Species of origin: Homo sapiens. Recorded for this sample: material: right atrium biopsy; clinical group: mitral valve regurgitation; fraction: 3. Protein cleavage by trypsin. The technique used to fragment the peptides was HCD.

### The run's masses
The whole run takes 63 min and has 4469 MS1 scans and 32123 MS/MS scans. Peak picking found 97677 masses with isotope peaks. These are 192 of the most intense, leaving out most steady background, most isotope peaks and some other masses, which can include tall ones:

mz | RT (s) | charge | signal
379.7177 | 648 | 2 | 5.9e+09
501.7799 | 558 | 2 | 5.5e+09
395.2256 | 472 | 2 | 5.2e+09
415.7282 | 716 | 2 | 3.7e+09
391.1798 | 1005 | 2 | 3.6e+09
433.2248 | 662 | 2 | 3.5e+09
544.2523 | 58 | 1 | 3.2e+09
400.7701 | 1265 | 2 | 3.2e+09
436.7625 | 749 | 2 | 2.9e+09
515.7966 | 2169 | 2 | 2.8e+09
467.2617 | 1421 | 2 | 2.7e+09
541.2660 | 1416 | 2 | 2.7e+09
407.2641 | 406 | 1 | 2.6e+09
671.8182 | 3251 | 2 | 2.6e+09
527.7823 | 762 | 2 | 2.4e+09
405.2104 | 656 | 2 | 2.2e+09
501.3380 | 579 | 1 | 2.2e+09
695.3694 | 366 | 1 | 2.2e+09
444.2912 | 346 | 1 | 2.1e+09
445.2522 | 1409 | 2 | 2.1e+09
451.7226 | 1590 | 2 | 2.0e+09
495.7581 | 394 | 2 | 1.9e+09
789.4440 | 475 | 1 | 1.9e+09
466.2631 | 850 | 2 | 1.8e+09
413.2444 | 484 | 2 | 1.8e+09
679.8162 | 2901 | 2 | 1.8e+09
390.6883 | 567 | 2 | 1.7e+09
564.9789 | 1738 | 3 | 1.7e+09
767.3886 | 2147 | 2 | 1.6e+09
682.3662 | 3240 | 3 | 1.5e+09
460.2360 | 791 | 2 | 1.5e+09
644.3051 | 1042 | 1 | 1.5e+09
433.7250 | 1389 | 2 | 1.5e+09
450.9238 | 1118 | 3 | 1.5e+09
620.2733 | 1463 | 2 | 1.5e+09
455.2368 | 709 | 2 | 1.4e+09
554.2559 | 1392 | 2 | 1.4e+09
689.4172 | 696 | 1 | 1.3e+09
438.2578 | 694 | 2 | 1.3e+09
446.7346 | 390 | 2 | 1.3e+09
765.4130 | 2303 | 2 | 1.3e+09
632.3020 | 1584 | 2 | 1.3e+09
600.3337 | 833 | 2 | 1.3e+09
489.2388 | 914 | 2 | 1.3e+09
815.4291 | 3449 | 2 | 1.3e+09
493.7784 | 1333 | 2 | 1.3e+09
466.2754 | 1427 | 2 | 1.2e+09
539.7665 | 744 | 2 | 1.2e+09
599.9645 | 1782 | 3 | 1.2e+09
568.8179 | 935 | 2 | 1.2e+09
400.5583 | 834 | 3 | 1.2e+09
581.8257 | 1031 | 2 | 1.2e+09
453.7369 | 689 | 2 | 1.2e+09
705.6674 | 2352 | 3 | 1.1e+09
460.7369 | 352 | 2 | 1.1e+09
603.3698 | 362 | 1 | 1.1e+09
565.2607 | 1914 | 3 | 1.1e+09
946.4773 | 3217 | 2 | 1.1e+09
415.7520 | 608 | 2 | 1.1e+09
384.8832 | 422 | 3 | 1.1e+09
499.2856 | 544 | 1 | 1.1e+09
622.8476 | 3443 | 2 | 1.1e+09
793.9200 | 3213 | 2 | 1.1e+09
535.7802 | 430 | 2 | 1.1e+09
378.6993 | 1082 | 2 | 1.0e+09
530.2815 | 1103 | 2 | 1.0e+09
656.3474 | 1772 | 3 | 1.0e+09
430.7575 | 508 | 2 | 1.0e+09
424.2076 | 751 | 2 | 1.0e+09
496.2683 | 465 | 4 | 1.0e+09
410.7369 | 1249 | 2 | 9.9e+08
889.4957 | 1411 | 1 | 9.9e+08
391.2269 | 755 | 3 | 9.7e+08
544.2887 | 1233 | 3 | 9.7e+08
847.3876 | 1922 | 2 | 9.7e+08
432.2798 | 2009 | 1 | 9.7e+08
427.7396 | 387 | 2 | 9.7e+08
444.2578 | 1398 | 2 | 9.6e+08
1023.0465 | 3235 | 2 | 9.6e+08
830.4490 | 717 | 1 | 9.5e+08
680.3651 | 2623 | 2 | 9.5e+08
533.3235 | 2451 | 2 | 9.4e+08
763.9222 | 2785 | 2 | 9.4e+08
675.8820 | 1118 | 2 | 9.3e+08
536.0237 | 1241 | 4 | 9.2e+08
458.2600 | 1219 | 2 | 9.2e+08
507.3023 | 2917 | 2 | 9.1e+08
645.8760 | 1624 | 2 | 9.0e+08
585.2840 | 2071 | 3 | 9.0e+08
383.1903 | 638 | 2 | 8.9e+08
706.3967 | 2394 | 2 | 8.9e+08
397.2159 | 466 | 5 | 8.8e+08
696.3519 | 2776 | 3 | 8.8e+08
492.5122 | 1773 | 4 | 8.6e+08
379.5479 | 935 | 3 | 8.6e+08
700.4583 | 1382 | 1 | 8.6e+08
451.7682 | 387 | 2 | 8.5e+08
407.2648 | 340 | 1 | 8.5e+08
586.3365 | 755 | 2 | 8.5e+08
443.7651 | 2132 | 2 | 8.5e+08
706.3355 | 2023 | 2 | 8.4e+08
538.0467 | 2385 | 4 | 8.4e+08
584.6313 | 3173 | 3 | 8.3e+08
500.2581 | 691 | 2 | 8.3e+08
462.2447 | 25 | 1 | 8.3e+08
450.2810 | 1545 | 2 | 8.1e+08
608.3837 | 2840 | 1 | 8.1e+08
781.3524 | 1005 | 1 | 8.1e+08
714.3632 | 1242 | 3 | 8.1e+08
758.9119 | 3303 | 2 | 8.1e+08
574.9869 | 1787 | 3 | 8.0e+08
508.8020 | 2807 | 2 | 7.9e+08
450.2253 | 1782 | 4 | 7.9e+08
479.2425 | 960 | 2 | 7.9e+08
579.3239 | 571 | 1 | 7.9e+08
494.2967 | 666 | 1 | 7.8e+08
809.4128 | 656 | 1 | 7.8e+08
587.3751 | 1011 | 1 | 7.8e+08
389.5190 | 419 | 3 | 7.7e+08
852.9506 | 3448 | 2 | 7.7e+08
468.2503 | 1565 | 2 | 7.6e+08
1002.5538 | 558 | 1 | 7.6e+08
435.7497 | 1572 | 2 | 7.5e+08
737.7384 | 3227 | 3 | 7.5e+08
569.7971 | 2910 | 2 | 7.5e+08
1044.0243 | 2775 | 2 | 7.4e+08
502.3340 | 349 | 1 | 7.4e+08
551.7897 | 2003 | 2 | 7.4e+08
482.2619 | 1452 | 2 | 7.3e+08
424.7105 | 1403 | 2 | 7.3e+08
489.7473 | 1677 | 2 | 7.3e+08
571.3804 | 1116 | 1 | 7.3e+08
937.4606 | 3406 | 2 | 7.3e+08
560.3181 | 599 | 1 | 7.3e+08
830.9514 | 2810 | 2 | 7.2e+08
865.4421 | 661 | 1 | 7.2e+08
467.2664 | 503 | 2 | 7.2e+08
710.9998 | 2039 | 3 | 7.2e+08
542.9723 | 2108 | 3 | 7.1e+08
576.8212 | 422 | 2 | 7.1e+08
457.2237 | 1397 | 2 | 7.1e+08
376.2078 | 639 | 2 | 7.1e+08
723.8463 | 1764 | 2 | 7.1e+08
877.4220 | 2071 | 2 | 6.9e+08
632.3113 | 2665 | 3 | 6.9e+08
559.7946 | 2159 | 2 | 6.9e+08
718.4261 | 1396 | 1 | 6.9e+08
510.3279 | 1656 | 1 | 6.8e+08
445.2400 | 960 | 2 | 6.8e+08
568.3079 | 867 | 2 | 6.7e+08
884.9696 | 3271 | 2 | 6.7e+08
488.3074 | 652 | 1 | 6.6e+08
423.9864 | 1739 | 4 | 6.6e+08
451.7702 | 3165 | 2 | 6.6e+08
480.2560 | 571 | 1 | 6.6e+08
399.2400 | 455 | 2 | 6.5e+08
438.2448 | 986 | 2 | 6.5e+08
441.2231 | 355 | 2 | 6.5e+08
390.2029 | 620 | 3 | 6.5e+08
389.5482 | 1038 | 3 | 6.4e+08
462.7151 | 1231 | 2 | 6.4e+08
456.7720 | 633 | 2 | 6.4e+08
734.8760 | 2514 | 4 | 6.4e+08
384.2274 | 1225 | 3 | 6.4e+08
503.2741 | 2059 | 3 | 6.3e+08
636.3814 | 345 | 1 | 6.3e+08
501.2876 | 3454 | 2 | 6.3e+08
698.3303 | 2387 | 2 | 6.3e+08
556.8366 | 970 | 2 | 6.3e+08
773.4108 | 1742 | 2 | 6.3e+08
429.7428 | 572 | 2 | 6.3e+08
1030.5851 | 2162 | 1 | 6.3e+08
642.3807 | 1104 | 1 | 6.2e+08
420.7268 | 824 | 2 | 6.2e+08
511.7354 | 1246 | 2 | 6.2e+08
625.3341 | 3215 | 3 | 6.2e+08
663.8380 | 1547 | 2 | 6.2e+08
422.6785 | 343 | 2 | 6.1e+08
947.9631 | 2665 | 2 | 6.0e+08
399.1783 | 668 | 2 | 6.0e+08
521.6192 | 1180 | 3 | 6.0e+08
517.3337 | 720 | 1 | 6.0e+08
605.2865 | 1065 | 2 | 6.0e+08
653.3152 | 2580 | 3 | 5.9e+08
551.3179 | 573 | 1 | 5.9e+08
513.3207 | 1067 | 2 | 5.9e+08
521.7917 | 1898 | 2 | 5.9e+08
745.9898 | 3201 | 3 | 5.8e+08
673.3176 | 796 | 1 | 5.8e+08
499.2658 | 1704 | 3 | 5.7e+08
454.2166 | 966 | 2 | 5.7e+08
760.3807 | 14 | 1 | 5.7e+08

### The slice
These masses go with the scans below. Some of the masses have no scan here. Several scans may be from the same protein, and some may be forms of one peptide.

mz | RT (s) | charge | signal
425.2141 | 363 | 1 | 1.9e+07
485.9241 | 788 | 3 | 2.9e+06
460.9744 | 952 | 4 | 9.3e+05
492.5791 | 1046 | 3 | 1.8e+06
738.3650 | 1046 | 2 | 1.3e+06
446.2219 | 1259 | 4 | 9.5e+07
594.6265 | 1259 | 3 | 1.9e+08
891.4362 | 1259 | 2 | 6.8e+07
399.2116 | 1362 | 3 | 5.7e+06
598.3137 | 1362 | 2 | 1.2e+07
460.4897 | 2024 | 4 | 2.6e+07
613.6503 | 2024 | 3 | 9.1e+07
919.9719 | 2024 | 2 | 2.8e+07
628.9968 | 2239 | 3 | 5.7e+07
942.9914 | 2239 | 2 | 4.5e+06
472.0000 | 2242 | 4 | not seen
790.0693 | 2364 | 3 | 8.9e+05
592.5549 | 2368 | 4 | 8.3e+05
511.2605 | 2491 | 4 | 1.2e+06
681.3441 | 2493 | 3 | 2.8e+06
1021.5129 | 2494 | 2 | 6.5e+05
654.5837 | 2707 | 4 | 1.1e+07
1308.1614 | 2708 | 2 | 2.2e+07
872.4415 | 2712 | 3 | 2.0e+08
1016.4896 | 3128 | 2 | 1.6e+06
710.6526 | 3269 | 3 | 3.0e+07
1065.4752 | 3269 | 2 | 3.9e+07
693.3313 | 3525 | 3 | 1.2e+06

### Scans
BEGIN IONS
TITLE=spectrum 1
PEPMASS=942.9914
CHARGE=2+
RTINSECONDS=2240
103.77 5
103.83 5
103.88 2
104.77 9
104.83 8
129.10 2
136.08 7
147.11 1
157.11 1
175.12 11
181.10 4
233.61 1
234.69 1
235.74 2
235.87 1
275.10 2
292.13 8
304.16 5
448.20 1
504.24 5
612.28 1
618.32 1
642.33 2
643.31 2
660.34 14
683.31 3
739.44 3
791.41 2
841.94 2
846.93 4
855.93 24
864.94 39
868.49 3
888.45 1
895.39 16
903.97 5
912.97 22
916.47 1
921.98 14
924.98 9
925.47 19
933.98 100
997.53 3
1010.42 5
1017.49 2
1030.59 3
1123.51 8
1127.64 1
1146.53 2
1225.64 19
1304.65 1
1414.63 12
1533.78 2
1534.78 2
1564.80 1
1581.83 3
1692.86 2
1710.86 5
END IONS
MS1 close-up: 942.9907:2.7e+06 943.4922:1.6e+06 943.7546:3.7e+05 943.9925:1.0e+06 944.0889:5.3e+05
Assignments:
175.12  y1 +R
304.16  y2 +E
504.24  y4 +AQ[Deamidated]
660.34  y5 +R
888.45  y7 +LD
1017.49  y8 +E
1146.53  y9 +E
864.94  y14++
739.44  b6
868.49  b7 +E
997.53  b8 +E
1225.64  b10 +LD
1581.83  b13 +RAQ[Deamidated]
791.41  b13++
1710.86  b14 +E
855.93  b14++
157.11  y1-H2O
642.33  y5-H2O
643.31  y5-NH3
1564.80  b13-NH3
1692.86  b14-H2O
846.93  b14-H2O++
933.98  precursor-H2O++
Peptide call: RIQLVEEELDRAQ[Deamidated]ER (confident)
Protein: Tropomyosin alpha-1 chain (TPM1, P09493) (or a close relative)

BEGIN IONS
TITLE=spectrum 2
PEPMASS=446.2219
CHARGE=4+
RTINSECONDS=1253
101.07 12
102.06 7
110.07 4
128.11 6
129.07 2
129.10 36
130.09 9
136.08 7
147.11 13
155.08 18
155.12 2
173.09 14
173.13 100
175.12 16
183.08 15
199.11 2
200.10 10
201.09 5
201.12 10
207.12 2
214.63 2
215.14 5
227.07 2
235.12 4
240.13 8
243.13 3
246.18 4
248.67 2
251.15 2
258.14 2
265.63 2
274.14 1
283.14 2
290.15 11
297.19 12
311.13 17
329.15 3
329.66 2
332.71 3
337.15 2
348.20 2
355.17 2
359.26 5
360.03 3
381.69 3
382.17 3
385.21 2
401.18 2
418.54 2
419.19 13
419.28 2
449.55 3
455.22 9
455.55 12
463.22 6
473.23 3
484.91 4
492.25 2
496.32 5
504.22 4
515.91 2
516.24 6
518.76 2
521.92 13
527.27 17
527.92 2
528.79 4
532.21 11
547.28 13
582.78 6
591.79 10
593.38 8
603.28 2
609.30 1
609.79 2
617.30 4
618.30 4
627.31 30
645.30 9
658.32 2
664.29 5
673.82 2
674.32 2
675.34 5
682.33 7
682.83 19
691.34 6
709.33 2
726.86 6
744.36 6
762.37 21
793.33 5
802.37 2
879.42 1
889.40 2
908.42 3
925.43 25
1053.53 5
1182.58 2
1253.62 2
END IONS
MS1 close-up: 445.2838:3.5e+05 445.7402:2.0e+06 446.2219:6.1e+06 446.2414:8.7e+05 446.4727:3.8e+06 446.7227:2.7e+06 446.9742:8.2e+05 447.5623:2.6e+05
Assignments:
175.12  y1 +R
290.15  y2 +D
419.19  y3 +E
547.28  y4 +K
274.14  y4++
675.34  y5 +Q
762.37  y6 +S
381.69  y6++
925.43  y7 +Y
463.22  y7++
1053.53  y8 +K
527.27  y8++
1182.58  y9 +E
591.79  y9++
1253.62  y10 +A
627.31  y10++
418.54  y10+++
691.34  y11++ +Q
726.86  y12++ +A
484.91  y12+++
527.92  y13+++ +E
201.12  b2 +SL
618.30  b11++
401.18  y3-H2O
265.63  y4-NH3++
658.32  y5-NH3
329.66  y5-NH3++
744.36  y6-H2O
908.42  y7-NH3
518.76  y8-NH3++
582.78  y9-H2O++
682.33  y11-H2O++
682.83  y11-NH3++
173.13  a2
173.09  EA-CO internal
183.08  EA-H2O internal
200.10  AQ internal
201.09  EA internal
215.14  LE-CO internal
240.13  EK-H2O internal
243.13  LE internal
258.14  EK internal
311.13  EAQ-H2O internal
329.15  EAQ internal
492.25  AEKY internal
101.07  Q immonium
102.06  E immonium
136.08  Y immonium
Peptide call: SLEAQAEKYSQKEDR (confident)
Protein: Tropomyosin alpha-1 chain (TPM1, P09493)

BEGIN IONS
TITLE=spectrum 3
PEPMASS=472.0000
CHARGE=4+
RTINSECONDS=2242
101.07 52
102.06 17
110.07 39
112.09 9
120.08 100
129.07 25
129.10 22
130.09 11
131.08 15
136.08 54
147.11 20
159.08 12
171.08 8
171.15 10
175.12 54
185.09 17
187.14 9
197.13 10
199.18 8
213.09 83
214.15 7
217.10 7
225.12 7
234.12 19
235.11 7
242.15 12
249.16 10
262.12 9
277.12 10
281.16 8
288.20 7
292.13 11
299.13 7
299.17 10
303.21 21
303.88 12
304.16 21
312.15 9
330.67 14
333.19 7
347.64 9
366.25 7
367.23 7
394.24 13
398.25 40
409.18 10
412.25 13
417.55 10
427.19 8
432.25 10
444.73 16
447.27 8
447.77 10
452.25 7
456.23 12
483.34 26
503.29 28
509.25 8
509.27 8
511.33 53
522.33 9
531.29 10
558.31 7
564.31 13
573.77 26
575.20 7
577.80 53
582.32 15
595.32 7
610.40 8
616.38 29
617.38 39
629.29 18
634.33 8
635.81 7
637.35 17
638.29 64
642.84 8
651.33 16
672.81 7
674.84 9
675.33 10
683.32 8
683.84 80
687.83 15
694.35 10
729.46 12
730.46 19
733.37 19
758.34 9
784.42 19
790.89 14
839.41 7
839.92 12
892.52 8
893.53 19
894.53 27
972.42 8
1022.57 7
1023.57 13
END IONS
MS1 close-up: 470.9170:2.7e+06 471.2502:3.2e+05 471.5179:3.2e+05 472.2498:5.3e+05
Assignments:
175.12  y1 +R
304.16  y2 +E
330.67  y5++ +RAQ[Deamidated]
444.73  y7++ +LD
509.25  y8++ +E
573.77  y9++ +E
638.29  y10++ +E
687.83  y11++ +V
398.25  b3 +RIQ
511.33  b4 +L
610.40  b5 +V
758.34  y6-NH3
629.29  y10-H2O++
483.34  a4
101.07  Q immonium
102.06  E immonium
112.09  R-NH3 immonium
Peptide call: RIQLVEEELDRAQ[Deamidated]ER (confident)
Protein: Tropomyosin alpha-1 chain (TPM1, P09493) (or a close relative)

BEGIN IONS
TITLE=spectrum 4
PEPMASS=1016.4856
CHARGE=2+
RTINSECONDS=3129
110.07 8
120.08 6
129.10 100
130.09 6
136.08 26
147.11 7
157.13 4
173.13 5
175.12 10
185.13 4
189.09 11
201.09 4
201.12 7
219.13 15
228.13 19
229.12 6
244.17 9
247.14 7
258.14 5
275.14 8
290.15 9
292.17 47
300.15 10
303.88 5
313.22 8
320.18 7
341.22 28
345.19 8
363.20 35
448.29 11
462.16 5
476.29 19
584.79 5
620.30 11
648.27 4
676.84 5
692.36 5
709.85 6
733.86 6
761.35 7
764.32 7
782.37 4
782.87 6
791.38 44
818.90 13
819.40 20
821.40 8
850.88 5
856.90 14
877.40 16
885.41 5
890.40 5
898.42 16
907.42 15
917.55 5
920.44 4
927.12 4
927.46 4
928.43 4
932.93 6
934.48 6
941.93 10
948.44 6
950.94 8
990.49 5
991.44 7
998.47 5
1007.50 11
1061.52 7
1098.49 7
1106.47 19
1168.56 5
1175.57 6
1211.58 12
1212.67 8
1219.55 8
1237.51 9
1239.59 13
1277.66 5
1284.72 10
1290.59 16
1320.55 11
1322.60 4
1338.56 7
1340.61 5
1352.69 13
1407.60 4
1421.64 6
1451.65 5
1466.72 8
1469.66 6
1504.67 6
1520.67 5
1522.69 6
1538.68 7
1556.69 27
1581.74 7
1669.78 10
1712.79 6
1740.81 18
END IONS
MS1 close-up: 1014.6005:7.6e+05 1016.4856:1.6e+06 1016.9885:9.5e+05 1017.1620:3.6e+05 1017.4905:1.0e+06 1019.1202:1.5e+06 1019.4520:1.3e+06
Assignments:
219.13  y2 +SI
320.18  y3 +T
1098.49  y10
1211.58  y11 +L
1340.61  y12 +E
1469.66  y13 +E
1556.69  y14 +S
1669.78  y15 +I
1740.81  y16 +A
292.17  b2 +YK
363.20  b3 +A
476.29  b4 +I
692.36  b6 +SE
821.40  b7 +E
934.48  b8 +L
1168.56  b10 +D[Dehydrated]H
584.79  b10++
1239.59  b11 +A
620.30  b11++
1352.69  b12 +L
676.84  b12++
1466.72  b13 +N
733.86  b13++
1581.74  b14 +D
791.38  b14++
1712.79  b15 +M
856.90  b15++
907.42  b16++ +T
950.94  b17++ +S
201.12  y2-H2O
1322.60  y12-H2O
1451.65  y13-H2O
1538.68  y14-H2O
275.14  b2-NH3
345.19  b3-H2O
782.37  b14-H2O++
782.87  b14-NH3++
898.42  b16-H2O++
941.93  b17-H2O++
448.29  a4
157.13  AI-CO internal
185.13  AI internal
189.09  TS internal
228.13  LN internal
313.22  KAI internal
462.16  NDMT internal
110.07  H immonium
136.08  Y immonium
Peptide call: YKAISEELD[Dehydrated]HALNDMTSI (probable)
Protein: Tropomyosin alpha-1 chain (TPM1, P09493) (or a close relative)

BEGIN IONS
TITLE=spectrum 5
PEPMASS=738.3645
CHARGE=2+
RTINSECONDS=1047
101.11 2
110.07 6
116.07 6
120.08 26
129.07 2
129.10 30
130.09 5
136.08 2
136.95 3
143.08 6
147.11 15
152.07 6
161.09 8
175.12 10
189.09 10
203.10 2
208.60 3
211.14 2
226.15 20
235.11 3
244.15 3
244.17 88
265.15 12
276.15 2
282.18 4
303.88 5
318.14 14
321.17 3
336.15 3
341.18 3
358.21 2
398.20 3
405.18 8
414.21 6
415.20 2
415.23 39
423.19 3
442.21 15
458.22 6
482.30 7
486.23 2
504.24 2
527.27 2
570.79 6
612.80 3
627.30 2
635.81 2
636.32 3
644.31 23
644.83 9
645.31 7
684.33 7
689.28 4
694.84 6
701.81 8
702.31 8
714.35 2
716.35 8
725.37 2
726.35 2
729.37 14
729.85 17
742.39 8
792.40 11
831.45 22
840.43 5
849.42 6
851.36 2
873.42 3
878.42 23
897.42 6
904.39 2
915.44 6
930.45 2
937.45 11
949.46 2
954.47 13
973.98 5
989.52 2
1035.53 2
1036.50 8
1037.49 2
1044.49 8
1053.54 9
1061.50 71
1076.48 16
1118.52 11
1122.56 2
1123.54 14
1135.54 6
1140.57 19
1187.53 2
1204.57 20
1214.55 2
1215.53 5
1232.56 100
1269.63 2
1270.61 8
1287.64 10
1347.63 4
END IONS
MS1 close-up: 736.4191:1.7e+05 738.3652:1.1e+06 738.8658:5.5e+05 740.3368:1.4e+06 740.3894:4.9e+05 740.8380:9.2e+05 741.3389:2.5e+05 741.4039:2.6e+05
Assignments:
147.11  y1 +K
244.17  y2 +P
358.21  y3 +N
415.23  y4 +G
627.30  y6 +PD
684.33  y7 +G
840.43  y8 +R
954.47  y9 +N
1053.54  y10 +V
527.27  y10++
1140.57  y11 +S
570.79  y11++
1287.64  y12 +F
694.84  y13++ +T
189.09  b2 +ST
336.15  b3 +F
423.19  b4 +S
792.40  b7 +VNR
849.42  b8 +G
1061.50  b10 +PD
1118.52  b11 +G
1232.56  b12 +N
129.10  y1-H2O
130.09  y1-NH3
226.15  y2-H2O
341.18  y3-NH3
398.20  y4-NH3
937.45  y9-NH3
1035.53  y10-H2O
1036.50  y10-NH3
1122.56  y11-H2O
1123.54  y11-NH3
1269.63  y12-H2O
1270.61  y12-NH3
635.81  y12-NH3++
318.14  b3-H2O
405.18  b4-H2O
504.24  b5-H2O
1214.55  b12-H2O
1215.53  b12-NH3
161.09  a2
1204.57  a12
729.85  precursor-NH3++
235.11  FS internal
101.11  K immonium
120.08  F immonium
Peptide call: STFSVNRGPDGNPK (confident)
Protein: tRNA (uracil-5-)-methyltransferase homolog B (TRMT2B, Q96GJ1)

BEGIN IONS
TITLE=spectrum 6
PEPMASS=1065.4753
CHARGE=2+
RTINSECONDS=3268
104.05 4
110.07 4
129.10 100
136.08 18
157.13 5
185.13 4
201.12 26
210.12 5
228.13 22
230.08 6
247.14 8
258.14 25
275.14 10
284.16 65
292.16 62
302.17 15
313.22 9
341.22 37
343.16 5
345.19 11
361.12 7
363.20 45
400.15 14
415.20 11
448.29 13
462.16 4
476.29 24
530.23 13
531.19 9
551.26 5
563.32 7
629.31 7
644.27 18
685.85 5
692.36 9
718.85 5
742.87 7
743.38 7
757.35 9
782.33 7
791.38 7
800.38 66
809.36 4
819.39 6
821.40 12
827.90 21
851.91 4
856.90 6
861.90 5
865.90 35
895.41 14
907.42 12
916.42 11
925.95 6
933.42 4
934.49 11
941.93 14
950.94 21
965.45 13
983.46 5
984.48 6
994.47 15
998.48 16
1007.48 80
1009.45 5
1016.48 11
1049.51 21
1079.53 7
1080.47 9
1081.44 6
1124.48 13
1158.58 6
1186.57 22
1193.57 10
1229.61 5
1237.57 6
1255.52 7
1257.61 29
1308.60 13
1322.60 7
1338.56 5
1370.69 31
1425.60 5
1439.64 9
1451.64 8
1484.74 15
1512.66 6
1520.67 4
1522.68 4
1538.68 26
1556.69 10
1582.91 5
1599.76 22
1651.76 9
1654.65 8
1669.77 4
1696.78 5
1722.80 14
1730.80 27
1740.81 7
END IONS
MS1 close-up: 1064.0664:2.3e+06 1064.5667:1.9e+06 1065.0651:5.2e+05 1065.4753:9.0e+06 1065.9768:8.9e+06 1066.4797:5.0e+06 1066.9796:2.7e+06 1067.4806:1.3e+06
Compared with scan 4, the neutral mass is about 97.98 Da heavier. The peaks in common include scan 4's b2, b3, b4, b6, b7 and b8.
Assignments:
400.15  y3 +TS[Phospho]I
531.19  y4 +M
1081.44  y9
292.16  b2 +YK
363.20  b3 +A
476.29  b4 +I
563.32  b5 +S
692.36  b6 +E
821.40  b7 +E
934.49  b8 +L
1049.51  b9 +D
1186.57  b10 +H
1257.61  b11 +A
629.31  b11++
1370.69  b12 +L
685.85  b12++
1484.74  b13 +N
742.87  b13++
1599.76  b14 +D
800.38  b14++
1730.80  b15 +M
865.90  b15++
916.42  b16++ +T
201.12  y2-H3PO4
302.17  y3-H3PO4
983.46  y9-H3PO4
1556.69  y14-H3PO4
1669.77  y15-H3PO4
1740.81  y16-H3PO4
275.14  b2-NH3
345.19  b3-H2O
791.38  b14-H2O++
856.90  b15-H2O++
907.42  b16-H2O++
950.94  b17-H3PO4++
448.29  a4
1158.58  a10
1229.61  a11
1016.48  precursor-H3PO4++
157.13  AI-CO internal
185.13  AI internal
228.13  LN internal
230.08  ND internal
313.22  KAI internal
343.16  LND internal
361.12  NDM internal
462.16  NDMT internal
104.05  M immonium
110.07  H immonium
136.08  Y immonium
743.38  b13++ iso1
Peptide call: YKAISEELDHALNDMTS[Phospho]I (probable); else YKAISEELDHALNDMT[Phospho]SI (unlikely)
The doubt is over which residue is modified.
Protein: Tropomyosin alpha-1 chain (TPM1, P09493) (or a close relative)

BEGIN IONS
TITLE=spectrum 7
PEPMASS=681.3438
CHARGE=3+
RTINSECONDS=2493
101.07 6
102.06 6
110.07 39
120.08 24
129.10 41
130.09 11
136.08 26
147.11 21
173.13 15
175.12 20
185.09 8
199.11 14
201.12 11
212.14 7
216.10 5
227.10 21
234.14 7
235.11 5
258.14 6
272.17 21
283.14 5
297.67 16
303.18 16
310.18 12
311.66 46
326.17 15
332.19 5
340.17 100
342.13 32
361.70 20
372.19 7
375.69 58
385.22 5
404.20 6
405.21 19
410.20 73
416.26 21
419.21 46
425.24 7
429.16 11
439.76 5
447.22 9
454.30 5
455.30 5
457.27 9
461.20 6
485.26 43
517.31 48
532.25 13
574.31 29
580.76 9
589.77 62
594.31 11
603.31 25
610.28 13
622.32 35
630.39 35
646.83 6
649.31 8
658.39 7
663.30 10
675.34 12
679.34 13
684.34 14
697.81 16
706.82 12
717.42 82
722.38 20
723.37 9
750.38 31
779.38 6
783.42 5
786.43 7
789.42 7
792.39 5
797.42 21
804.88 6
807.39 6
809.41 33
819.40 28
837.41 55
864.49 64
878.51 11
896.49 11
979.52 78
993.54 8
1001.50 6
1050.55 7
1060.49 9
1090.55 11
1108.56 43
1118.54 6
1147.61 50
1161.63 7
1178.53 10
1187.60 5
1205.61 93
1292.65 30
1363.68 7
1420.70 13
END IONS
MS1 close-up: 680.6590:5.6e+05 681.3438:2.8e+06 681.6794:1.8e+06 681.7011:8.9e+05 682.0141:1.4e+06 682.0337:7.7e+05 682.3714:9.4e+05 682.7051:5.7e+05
Assignments:
175.12  y1 +R
303.18  y3 +GA
416.26  y4 +L
517.31  y5 +T
630.39  y6 +L
717.42  y7 +S
864.49  y8 +F
979.52  y9 +D
1108.56  y10 +E
1205.61  y11 +P
603.31  y11++
1292.65  y12 +S
646.83  y12++
1363.68  y13 +A
1420.70  y14 +G
779.38  y15++ +H
485.26  b4
622.32  b5 +H
311.66  b5++
679.34  b6 +G
340.17  b6++
750.38  b7 +A
375.69  b7++
837.41  b8 +S
419.21  b8++
532.25  b10++ +PE
1178.53  b11 +D
589.77  b11++
663.30  b12++ +F
706.82  b13++ +S
1090.55  y10-H2O
1187.60  y11-H2O
819.40  b8-H2O
410.20  b8-H2O++
580.76  b11-H2O++
697.81  b13-H2O++
804.88  b15-H2O++
722.38  a7
809.41  a8
675.34  precursor-H2O+++
173.13  SL-CO internal
185.09  SP internal
199.11  PE-CO internal
201.12  SL internal
216.10  GAS internal
227.10  PE internal
235.11  FS internal
342.13  PED internal
429.16  SPED internal
102.06  E immonium
110.07  H immonium
120.08  F immonium
Peptide call: RWAAHGASPEDFSLTLGAR (confident)
Protein: Pleckstrin homology-like domain family B member 1 (PHLDB1, Q86UU1)

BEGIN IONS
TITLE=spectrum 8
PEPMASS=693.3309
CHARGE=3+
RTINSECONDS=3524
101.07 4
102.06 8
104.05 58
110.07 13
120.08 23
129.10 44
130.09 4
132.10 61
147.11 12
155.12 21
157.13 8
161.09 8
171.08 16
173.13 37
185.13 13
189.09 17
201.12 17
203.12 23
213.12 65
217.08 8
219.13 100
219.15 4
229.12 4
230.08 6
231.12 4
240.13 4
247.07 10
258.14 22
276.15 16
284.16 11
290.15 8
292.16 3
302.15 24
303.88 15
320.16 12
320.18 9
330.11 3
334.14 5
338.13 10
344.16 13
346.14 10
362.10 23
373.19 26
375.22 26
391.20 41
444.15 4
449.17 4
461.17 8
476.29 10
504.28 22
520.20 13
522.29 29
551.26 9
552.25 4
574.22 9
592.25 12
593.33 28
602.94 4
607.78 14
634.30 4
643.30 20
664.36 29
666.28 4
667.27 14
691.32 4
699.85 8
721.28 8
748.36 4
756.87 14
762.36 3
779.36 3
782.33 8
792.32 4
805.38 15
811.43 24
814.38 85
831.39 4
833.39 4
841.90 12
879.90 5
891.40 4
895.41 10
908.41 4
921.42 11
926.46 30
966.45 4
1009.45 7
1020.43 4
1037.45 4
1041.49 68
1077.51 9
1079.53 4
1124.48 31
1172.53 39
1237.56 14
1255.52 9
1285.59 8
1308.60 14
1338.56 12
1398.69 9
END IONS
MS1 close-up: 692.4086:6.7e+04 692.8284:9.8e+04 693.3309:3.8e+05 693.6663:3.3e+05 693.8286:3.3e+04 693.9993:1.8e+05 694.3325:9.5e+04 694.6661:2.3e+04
Against scan 4, the neutral mass is about 46.01 Da heavier. Shared peaks include that scan's y2 and y3. Moved by the same mass, divided by the ion's charge: that scan's b10++ to 607.78, b11 to 1285.59, b11++ to 643.30, b12 to 1398.69, b12++ to 699.85.
Assignments:
132.10  y1 +I
219.13  y2 +S
320.18  y3 +T
320.16  b2 +[Formyl]-YK
391.20  b3 +A
504.28  b4 +I
1077.51  b9
607.78  b10++ +H
1285.59  b11 +A
643.30  b11++
1398.69  b12 +L
699.85  b12++
756.87  b13++ +N
814.38  b14++ +D
879.90  b15++ +M
201.12  y2-H2O
302.15  b2-H2O
373.19  b3-H2O
831.39  b7-H2O
634.30  b11-H2O++
748.36  b13-NH3++
805.38  b14-H2O++
921.42  b16-H2O++
292.16  a2
476.29  a4
102.06  E immonium
104.05  M immonium
110.07  H immonium
Peptide call: [Formyl]-YKAISEELDHALNDMTSI (likely); else YK[Formyl]AISEELDHALNDMTSI (unlikely)
The doubt is over which residue is modified.
Protein: Tropomyosin alpha-1 chain (TPM1, P09493) (or a close relative)

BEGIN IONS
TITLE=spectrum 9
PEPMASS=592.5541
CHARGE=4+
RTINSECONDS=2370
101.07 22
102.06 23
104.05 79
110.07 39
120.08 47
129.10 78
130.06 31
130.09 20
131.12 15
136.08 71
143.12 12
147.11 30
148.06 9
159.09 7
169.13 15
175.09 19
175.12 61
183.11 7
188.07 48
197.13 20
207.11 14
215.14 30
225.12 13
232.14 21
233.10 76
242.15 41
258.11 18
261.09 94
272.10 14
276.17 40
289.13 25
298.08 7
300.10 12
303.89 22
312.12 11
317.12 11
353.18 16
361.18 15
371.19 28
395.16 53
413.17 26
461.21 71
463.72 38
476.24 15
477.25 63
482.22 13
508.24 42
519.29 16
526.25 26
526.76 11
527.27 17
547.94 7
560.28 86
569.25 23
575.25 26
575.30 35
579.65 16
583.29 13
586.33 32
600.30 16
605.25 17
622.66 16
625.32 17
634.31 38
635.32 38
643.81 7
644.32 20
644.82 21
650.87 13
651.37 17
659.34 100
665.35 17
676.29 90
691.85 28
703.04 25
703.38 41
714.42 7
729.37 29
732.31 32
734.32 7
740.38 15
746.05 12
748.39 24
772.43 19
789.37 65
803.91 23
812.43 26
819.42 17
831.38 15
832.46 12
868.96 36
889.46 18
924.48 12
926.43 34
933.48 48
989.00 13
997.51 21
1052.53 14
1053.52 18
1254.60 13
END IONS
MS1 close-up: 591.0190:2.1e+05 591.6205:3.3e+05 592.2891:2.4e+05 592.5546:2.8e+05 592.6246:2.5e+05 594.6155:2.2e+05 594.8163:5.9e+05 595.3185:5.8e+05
Assignments:
175.12  y1 +R
361.18  y3 +AD
605.25  y5 +ED
676.29  y6 +A
789.37  y7 +I
926.43  y8 +H
463.72  y8++
1254.60  y11 +EAK
691.85  y12++ +K
748.39  y13++ +L
812.43  y14++ +Q
868.96  y15++ +I
579.65  y15+++
933.48  y16++ +E
622.66  y16+++
997.51  y17++ +Q
665.35  y17+++
703.04  y18+++ +I
746.05  y19+++ +E
261.09  b2 +ME
803.91  y14-NH3++
924.48  y16-H2O++
989.00  y17-NH3++
233.10  a2
353.18  EIQ-H2O internal
371.19  EIQ internal
101.07  Q immonium
102.06  E immonium
104.05  M immonium
110.07  H immonium
703.38  y18+++ iso1
Peptide call: MEIQEIQLKEAKHIAEDADR (confident)
Protein: Tropomyosin alpha-1 chain (TPM1, P09493)

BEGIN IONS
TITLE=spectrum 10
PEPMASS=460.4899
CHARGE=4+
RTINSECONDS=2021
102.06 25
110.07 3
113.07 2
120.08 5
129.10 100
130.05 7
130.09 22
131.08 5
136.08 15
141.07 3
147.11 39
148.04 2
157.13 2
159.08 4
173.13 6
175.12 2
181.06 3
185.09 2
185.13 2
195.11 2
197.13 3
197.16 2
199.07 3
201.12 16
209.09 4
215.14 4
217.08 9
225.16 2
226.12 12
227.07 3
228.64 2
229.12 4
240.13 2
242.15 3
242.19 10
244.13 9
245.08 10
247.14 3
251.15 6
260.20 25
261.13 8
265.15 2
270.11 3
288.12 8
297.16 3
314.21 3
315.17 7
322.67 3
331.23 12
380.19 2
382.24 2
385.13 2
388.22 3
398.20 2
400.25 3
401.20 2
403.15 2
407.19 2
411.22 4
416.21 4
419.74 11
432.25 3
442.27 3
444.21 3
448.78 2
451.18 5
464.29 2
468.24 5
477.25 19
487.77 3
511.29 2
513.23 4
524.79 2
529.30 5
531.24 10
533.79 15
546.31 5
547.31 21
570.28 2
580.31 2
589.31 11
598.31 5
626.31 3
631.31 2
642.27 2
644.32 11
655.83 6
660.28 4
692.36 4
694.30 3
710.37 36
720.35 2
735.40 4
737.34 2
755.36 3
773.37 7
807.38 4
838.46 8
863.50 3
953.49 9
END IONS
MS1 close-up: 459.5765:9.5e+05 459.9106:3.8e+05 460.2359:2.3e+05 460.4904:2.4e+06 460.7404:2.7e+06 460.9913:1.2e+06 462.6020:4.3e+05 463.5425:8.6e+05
Assignments:
147.11  y1 +K
260.20  y2 +L
331.23  y3 +A
547.31  y5 +SE
710.37  y6 +Y
838.46  y7 +K
419.74  y7++
953.49  y8 +D
477.25  y8++
533.79  y9++ +L
598.31  y10++ +E
655.83  y11++ +D
720.35  y12++ +E
242.19  b2 +LK
400.25  b4 +GT
529.30  b5 +E
265.15  b5++
644.32  b6 +D
322.67  b6++
773.37  b7 +E
129.10  y1-H2O
130.09  y1-NH3
314.21  y3-NH3
442.27  y4-H2O
692.36  y6-H2O
411.22  y7-NH3++
468.24  y8-H2O++
524.79  y9-H2O++
589.31  y10-H2O++
225.16  b2-NH3
382.24  b4-H2O
511.29  b5-H2O
626.31  b6-H2O
755.36  b7-H2O
131.08  GT-CO internal
141.07  GT-H2O internal
157.13  AL-CO internal
159.08  GT internal
185.13  AL internal
199.07  SE-H2O internal
201.12  LD-CO internal
217.08  SE internal
227.07  ED-H2O internal
229.12  LD internal
244.13  DK internal
245.08  ED internal
270.11  GTE-H2O internal
288.12  GTE internal
401.20  SEAL internal
403.15  GTED internal
407.19  DKY internal
416.21  KGTE internal
451.18  YSEA internal
102.06  E immonium
136.08  Y immonium
Peptide call: LKGTEDELDKYSEALK (confident)
Protein: Tropomyosin alpha-1 chain (TPM1, P09493) (or a close relative)

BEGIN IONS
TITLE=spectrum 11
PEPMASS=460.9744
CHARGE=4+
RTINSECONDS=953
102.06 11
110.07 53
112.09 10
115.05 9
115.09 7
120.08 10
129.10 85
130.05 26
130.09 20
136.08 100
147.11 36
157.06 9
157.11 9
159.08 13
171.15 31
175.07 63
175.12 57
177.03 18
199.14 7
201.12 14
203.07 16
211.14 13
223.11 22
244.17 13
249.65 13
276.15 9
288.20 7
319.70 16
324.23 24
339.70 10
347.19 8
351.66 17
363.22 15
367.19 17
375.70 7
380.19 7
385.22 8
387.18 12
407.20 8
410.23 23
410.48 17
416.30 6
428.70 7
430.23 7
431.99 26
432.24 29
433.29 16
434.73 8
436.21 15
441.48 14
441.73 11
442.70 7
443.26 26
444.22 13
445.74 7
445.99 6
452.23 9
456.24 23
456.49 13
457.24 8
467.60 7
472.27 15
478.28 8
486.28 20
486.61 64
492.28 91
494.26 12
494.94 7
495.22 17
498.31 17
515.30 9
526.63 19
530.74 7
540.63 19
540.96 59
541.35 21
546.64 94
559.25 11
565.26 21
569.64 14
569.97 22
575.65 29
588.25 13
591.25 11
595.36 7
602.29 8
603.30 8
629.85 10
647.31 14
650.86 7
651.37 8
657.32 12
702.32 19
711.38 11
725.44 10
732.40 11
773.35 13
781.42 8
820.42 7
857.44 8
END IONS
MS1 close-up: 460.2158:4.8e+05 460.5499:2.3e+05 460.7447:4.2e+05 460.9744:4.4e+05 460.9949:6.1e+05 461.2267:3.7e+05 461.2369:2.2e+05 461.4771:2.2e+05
Assignments:
175.12  y1 +R
436.21  y4 +SSS
565.26  y5 +E
702.32  y6 +H
351.66  y6++
773.35  y7 +A
387.18  y7++
495.22  y9++ +SE
530.74  y10++ +A
588.25  y11++ +D
498.31  b4
249.65  b4++
595.36  b5 +P
781.42  b7 +AD
157.11  y1-H2O
442.70  y8-H2O++
102.06  E immonium
110.07  H immonium
112.09  R-NH3 immonium
Peptide call: LLRDPADASEAHESSSR (confident)
Protein: Secretogranin-1 (CHGB, P05060)

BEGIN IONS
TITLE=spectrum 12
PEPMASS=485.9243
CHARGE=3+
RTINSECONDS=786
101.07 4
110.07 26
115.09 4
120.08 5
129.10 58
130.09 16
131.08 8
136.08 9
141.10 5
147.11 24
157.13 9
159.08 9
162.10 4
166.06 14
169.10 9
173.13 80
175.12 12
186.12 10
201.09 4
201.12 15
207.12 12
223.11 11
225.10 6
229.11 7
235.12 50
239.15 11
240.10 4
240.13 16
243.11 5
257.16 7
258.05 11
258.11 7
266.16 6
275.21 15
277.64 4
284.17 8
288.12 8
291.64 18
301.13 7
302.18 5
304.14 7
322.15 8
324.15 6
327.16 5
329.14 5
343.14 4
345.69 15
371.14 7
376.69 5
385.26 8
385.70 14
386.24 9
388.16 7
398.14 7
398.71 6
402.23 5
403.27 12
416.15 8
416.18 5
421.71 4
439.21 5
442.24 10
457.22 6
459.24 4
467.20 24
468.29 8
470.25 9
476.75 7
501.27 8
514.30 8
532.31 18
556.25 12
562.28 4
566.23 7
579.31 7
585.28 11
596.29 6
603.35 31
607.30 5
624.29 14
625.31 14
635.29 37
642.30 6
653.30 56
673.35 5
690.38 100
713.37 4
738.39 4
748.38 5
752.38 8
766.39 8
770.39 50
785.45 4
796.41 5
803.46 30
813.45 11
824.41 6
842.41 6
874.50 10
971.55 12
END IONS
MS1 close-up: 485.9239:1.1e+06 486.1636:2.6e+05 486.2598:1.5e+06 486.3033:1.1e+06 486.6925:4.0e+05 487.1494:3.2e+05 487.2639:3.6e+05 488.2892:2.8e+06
Assignments:
147.11  y1 +K
275.21  y2 +K
403.27  y3 +Q
532.31  y4 +E
603.35  y5 +A
302.18  y5++
690.38  y6 +S
345.69  y6++
803.46  y7 +L
402.23  y7++
874.50  y8 +A
971.55  y9 +P
235.12  b2 +PH
322.15  b3 +S
243.11  b4++ +Y
291.64  b5++ +P
653.30  b6 +A
327.16  b6++
766.39  b7 +L
129.10  y1-H2O
130.09  y1-NH3
385.26  y3-H2O
386.24  y3-NH3
514.30  y4-H2O
673.35  y6-NH3
785.45  y7-H2O
304.14  b3-H2O
467.20  b4-H2O
635.29  b6-H2O
748.38  b7-H2O
207.12  a2
625.31  a6
738.39  a7
131.08  SA-CO internal
141.10  PA-CO internal
159.08  SA internal
169.10  PA internal
173.13  LS-CO internal
201.09  AE internal
201.12  LS internal
225.10  HS internal
240.10  EQ-H2O internal
257.16  QK internal
258.11  EQ internal
288.12  SAE internal
329.14  AEQ internal
388.16  HSY internal
416.18  SAEQ internal
101.07  Q immonium
110.07  H immonium
136.08  Y immonium
Peptide call: PHSYPALSAEQKK (confident)
Protein: Fructose-bisphosphate aldolase C (ALDOC, P09972)

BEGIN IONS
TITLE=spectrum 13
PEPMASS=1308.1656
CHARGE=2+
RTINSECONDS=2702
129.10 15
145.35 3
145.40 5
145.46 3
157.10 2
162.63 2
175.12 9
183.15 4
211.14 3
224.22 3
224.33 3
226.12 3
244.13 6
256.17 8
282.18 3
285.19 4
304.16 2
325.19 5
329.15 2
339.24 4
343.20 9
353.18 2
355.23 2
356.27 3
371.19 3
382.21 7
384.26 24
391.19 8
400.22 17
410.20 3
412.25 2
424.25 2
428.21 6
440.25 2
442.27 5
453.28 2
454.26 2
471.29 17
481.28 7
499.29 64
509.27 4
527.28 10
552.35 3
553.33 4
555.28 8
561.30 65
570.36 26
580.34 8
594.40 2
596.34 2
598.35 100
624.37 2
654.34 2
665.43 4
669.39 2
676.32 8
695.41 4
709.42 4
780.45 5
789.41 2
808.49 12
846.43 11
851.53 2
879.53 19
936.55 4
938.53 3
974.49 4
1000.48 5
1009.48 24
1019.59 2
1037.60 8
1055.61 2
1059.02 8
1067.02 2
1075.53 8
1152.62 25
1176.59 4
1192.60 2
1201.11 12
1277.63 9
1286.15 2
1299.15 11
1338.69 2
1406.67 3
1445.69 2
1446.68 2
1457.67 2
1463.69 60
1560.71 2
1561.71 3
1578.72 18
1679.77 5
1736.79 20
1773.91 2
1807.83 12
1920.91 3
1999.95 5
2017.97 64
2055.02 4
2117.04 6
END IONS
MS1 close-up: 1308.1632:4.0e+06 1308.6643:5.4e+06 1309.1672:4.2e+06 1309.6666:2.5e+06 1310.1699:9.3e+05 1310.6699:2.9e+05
Assignments:
175.12  y1 +R
304.16  y2 +E
391.19  y3 +S
561.30  y5 +GL
676.32  y6 +D
789.41  y7 +L
846.43  y8 +G
974.49  y9 +Q
1075.53  y10 +T
1176.59  y11 +T
1277.63  y12 +T
1406.67  y13 +E
1463.69  y14 +G
1578.72  y15 +D
1679.77  y16 +T
1736.79  y17 +G
1807.83  y18 +A
1920.91  y19 +L
2017.97  y20 +P
1009.48  y20++
2117.04  y21 +V
1059.02  y21++
1201.11  y24++ +KGV
343.20  b3 +VDK
400.22  b4 +G
499.29  b5 +V
598.35  b6 +V
695.41  b7 +P
808.49  b8 +L
879.53  b9 +A
936.55  b10 +G
1037.60  b11 +T
1152.62  b12 +D
1338.69  b14 +GE
2055.02  b21
1445.69  y14-H2O
1560.71  y15-H2O
1999.95  y20-H2O
1000.48  y20-H2O++
325.19  b3-H2O
382.21  b4-H2O
481.28  b5-H2O
580.34  b6-H2O
1019.59  b11-H2O
471.29  a5
570.36  a6
851.53  a9
1299.15  precursor-H2O++
129.10  GV-CO internal
157.10  GV internal
183.15  PL-CO internal
211.14  PL internal
244.13  DK internal
256.17  GVV internal
282.18  PLA internal
285.19  KGV internal
384.26  KGVV internal
440.25  PLAGT internal
555.28  PLAGTD internal
1446.68  y14-H2O iso1
1561.71  y15-H2O iso1
Peptide call: VDKGVVPLAGTDGETTTQGLDGLSER (confident)
Protein: Fructose-bisphosphate aldolase C (ALDOC, P09972)

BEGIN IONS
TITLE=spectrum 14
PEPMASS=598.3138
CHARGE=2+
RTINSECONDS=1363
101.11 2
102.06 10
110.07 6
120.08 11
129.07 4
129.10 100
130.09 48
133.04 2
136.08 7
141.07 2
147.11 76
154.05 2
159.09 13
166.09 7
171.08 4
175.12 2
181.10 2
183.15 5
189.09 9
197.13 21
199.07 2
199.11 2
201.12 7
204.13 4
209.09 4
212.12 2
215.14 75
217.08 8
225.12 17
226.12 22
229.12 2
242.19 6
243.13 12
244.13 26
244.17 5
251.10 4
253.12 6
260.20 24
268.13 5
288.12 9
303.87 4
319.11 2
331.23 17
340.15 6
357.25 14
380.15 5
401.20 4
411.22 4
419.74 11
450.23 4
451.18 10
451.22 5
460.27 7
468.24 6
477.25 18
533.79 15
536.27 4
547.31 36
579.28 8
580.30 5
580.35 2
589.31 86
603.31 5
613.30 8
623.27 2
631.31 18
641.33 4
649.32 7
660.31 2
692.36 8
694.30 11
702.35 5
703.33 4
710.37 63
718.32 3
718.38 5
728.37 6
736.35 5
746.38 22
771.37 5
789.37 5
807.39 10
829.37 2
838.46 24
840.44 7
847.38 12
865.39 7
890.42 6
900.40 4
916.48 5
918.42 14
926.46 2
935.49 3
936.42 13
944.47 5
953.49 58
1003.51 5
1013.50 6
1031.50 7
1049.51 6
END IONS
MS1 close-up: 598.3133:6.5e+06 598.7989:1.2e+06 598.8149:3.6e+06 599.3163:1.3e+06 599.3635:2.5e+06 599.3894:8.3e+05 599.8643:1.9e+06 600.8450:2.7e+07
Relative to scan 10, this peptide measures about 643.32 Da lighter. Shared peaks include that scan's y3, y5, y6, y7, y7++, y8, y8++ and y9++.
Assignments:
147.11  y1 +K
260.20  y2 +L
331.23  y3 +A
460.27  y4 +E
547.31  y5 +S
710.37  y6 +Y
838.46  y7 +K
419.74  y7++
953.49  y8 +D
477.25  y8++
533.79  y9++ +L
243.13  b2 +EL
649.32  b5 +DKY
736.35  b6 +S
865.39  b7 +E
936.42  b8 +A
1049.51  b9 +L
129.10  y1-H2O
130.09  y1-NH3
242.19  y2-H2O
692.36  y6-H2O
411.22  y7-NH3++
935.49  y8-H2O
225.12  b2-H2O
340.15  b3-H2O
468.24  b4-H2O
631.31  b5-H2O
847.38  b7-H2O
918.42  b8-H2O
1031.50  b9-H2O
102.06  a1
215.14  a2
589.31  precursor-H2O++
189.09  SE-CO internal
199.07  SE-H2O internal
201.12  LD-CO internal
217.08  SE internal
229.12  LD internal
244.13  DK internal
251.10  YS internal
288.12  SEA internal
380.15  YSE internal
401.20  SEAL internal
451.18  YSEA internal
101.11  K immonium
136.08  Y immonium
Peptide call: ELDKYSEALK (confident)
Protein: Tropomyosin alpha-1 chain (TPM1, P09493) (or a close relative)

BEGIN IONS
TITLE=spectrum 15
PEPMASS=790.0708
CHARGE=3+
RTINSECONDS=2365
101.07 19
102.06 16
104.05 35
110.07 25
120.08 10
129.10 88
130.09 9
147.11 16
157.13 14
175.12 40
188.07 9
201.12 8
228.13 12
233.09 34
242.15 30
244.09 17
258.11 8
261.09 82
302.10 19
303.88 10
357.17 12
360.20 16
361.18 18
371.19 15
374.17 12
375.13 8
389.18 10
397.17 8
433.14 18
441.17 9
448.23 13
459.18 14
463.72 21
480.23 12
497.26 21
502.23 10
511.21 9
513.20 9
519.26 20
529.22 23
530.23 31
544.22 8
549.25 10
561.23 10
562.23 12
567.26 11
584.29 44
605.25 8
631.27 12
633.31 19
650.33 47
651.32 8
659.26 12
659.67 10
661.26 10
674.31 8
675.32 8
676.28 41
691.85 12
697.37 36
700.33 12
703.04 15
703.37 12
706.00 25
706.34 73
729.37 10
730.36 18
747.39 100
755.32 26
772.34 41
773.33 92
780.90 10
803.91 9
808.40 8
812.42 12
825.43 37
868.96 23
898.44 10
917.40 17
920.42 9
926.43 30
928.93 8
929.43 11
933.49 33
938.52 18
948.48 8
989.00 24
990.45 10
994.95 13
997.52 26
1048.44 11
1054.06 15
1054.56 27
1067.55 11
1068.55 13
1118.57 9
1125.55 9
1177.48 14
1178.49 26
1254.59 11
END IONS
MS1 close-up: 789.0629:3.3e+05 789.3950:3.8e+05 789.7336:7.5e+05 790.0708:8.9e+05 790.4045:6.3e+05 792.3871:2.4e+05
Assignments:
175.12  y1 +R
361.18  y3 +AD
605.25  y5 +ED
676.28  y6 +A
926.43  y8 +HI
463.72  y8++
1125.55  y10 +AK
1254.59  y11 +E
691.85  y12++ +K
812.42  y14++ +QL
868.96  y15++ +I
933.49  y16++ +E
997.52  y17++ +Q
1054.06  y18++ +I
703.04  y18+++
1118.57  y19++ +E
261.09  b2 +ME
374.17  b3 +I
502.23  b4 +Q
631.27  b5 +E
459.18  y4-NH3
659.26  y6-NH3
772.34  y7-NH3
803.91  y14-NH3++
989.00  y17-NH3++
780.90  b13-H2O++
233.09  a2
302.10  DAD internal
371.19  EIQ internal
101.07  Q immonium
102.06  E immonium
104.05  M immonium
110.07  H immonium
1054.56  y18++ iso1
Peptide call: MEIQEIQLKEAKHIAEDADR isolated at M+1 (confident)
Protein: Tropomyosin alpha-1 chain (TPM1, P09493)

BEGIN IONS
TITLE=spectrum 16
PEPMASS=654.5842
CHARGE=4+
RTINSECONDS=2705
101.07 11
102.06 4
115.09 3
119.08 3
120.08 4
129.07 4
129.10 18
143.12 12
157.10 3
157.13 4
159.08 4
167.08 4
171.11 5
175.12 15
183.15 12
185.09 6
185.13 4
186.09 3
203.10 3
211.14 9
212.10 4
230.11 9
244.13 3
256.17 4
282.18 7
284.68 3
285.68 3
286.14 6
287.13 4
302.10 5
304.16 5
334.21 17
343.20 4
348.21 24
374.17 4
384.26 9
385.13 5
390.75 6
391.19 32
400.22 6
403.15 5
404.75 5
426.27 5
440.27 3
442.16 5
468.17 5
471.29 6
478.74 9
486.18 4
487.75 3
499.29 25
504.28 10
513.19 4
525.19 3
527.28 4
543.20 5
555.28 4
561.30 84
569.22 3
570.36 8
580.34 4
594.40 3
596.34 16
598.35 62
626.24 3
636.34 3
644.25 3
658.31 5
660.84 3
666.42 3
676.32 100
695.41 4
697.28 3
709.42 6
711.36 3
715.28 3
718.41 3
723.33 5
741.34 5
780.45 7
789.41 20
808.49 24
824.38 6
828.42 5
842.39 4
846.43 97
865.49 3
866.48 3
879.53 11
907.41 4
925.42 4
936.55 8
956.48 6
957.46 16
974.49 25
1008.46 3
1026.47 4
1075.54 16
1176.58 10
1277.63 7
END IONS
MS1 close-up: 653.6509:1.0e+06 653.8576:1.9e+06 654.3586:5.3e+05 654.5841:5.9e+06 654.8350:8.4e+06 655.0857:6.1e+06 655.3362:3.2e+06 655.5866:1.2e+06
The same neutral mass as scan 13, at another charge and at about the same time. Shared peaks include that scan's y5, y6, y7, y8, y9, y10, y11 and y12.
Assignments:
175.12  y1 +R
304.16  y2 +E
391.19  y3 +S
504.28  y4 +L
561.30  y5 +G
676.32  y6 +D
789.41  y7 +L
846.43  y8 +G
974.49  y9 +Q
487.75  y9++
1075.54  y10 +T
1176.58  y11 +T
1277.63  y12 +T
343.20  b3 +VDK
400.22  b4 +G
499.29  b5 +V
598.35  b6 +V
695.41  b7 +P
348.21  b7++
808.49  b8 +L
404.75  b8++
879.53  b9 +A
440.27  b9++
936.55  b10 +G
287.13  y2-NH3
374.17  y3-NH3
244.13  y4-NH3++
658.31  y6-H2O
828.42  y8-H2O
956.48  y9-H2O
957.46  y9-NH3
478.74  y9-H2O++
580.34  b6-H2O
660.84  b14-H2O++
711.36  b15-H2O++
471.29  a5
570.36  a6
129.07  AG internal
129.10  GV-CO internal
143.12  GL-CO internal
157.10  GV internal
157.13  LA-CO internal
159.08  GT internal
171.11  GL internal
183.15  PL-CO internal
185.09  TT-H2O internal
185.13  LA internal
186.09  QG internal
203.10  TT internal
211.14  PL internal
212.10  TQ-H2O internal
230.11  TQ internal
256.17  GVV internal
282.18  PLA internal
286.14  GLD internal
302.10  DGE internal
384.26  KGVV internal
403.15  TDGE internal
555.28  PLAGTD internal
101.07  Q immonium
102.06  E immonium
Peptide call: VDKGVVPLAGTDGETTTQGLDGLSER (confident)
Protein: Fructose-bisphosphate aldolase C (ALDOC, P09972)

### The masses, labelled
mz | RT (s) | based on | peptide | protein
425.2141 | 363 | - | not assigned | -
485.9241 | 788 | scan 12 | PHSYPALSAEQKK | ALDOC
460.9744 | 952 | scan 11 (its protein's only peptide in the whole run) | LLRDPADASEAHESSSR | CHGB (rests on one peptide)
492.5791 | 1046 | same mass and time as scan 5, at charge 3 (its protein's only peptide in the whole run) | STFSVNRGPDGNPK | TRMT2B (rests on one peptide)
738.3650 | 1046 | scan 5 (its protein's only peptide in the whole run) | STFSVNRGPDGNPK | TRMT2B (rests on one peptide)
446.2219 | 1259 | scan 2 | SLEAQAEKYSQKEDR | TPM1
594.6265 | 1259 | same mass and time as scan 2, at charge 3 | SLEAQAEKYSQKEDR | TPM1
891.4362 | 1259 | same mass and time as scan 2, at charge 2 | SLEAQAEKYSQKEDR | TPM1
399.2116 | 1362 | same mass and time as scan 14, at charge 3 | ELDKYSEALK | TPM1 (or a close relative)
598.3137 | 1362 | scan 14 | ELDKYSEALK | TPM1 (or a close relative)
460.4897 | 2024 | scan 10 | LKGTEDELDKYSEALK | TPM1 (or a close relative)
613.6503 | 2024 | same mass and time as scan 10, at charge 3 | LKGTEDELDKYSEALK | TPM1 (or a close relative)
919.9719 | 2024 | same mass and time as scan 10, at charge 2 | LKGTEDELDKYSEALK | TPM1 (or a close relative)
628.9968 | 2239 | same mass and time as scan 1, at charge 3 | RIQLVEEELDRAQ[Deamidated]ER | TPM1 (or a close relative)
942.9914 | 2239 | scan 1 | RIQLVEEELDRAQ[Deamidated]ER | TPM1 (or a close relative)
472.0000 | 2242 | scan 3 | RIQLVEEELDRAQ[Deamidated]ER | TPM1 (or a close relative)
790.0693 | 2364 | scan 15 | MEIQEIQLKEAKHIAEDADR isolated at M+1 | TPM1
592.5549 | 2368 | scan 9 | MEIQEIQLKEAKHIAEDADR | TPM1
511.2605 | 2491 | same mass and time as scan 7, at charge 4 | RWAAHGASPEDFSLTLGAR | PHLDB1
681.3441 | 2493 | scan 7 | RWAAHGASPEDFSLTLGAR | PHLDB1
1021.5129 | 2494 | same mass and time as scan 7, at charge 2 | RWAAHGASPEDFSLTLGAR | PHLDB1
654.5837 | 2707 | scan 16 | VDKGVVPLAGTDGETTTQGLDGLSER | ALDOC
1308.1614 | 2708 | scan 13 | VDKGVVPLAGTDGETTTQGLDGLSER | ALDOC
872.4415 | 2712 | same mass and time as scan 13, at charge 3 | VDKGVVPLAGTDGETTTQGLDGLSER | ALDOC
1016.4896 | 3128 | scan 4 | YKAISEELD[Dehydrated]HALNDMTSI | TPM1 (or a close relative)
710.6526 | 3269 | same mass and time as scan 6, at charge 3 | YKAISEELDHALNDMTS[Phospho]I (site uncertain) | TPM1 (or a close relative)
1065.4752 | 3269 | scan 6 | YKAISEELDHALNDMTS[Phospho]I (site uncertain) | TPM1 (or a close relative)
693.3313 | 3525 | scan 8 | [Formyl]-YKAISEELDHALNDMTSI (site uncertain) | TPM1 (or a close relative)

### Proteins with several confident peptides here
- Scans 1, 2, 3, 4, 6, 8, 9, 10, 14 and 15: 6 peptides of Tropomyosin alpha-1 chain (TPM1, P09493). These scans cover residues 50-65, 91-105, 141-160, 206-220 and 267-284 of its 284 residues. 4 of the peptides could also come from a close relative.
- Scans 12, 13 and 16: 2 peptides of Fructose-bisphosphate aldolase C (ALDOC, P09972). These scans cover residues 2-14 and 109-134 of its 364 residues.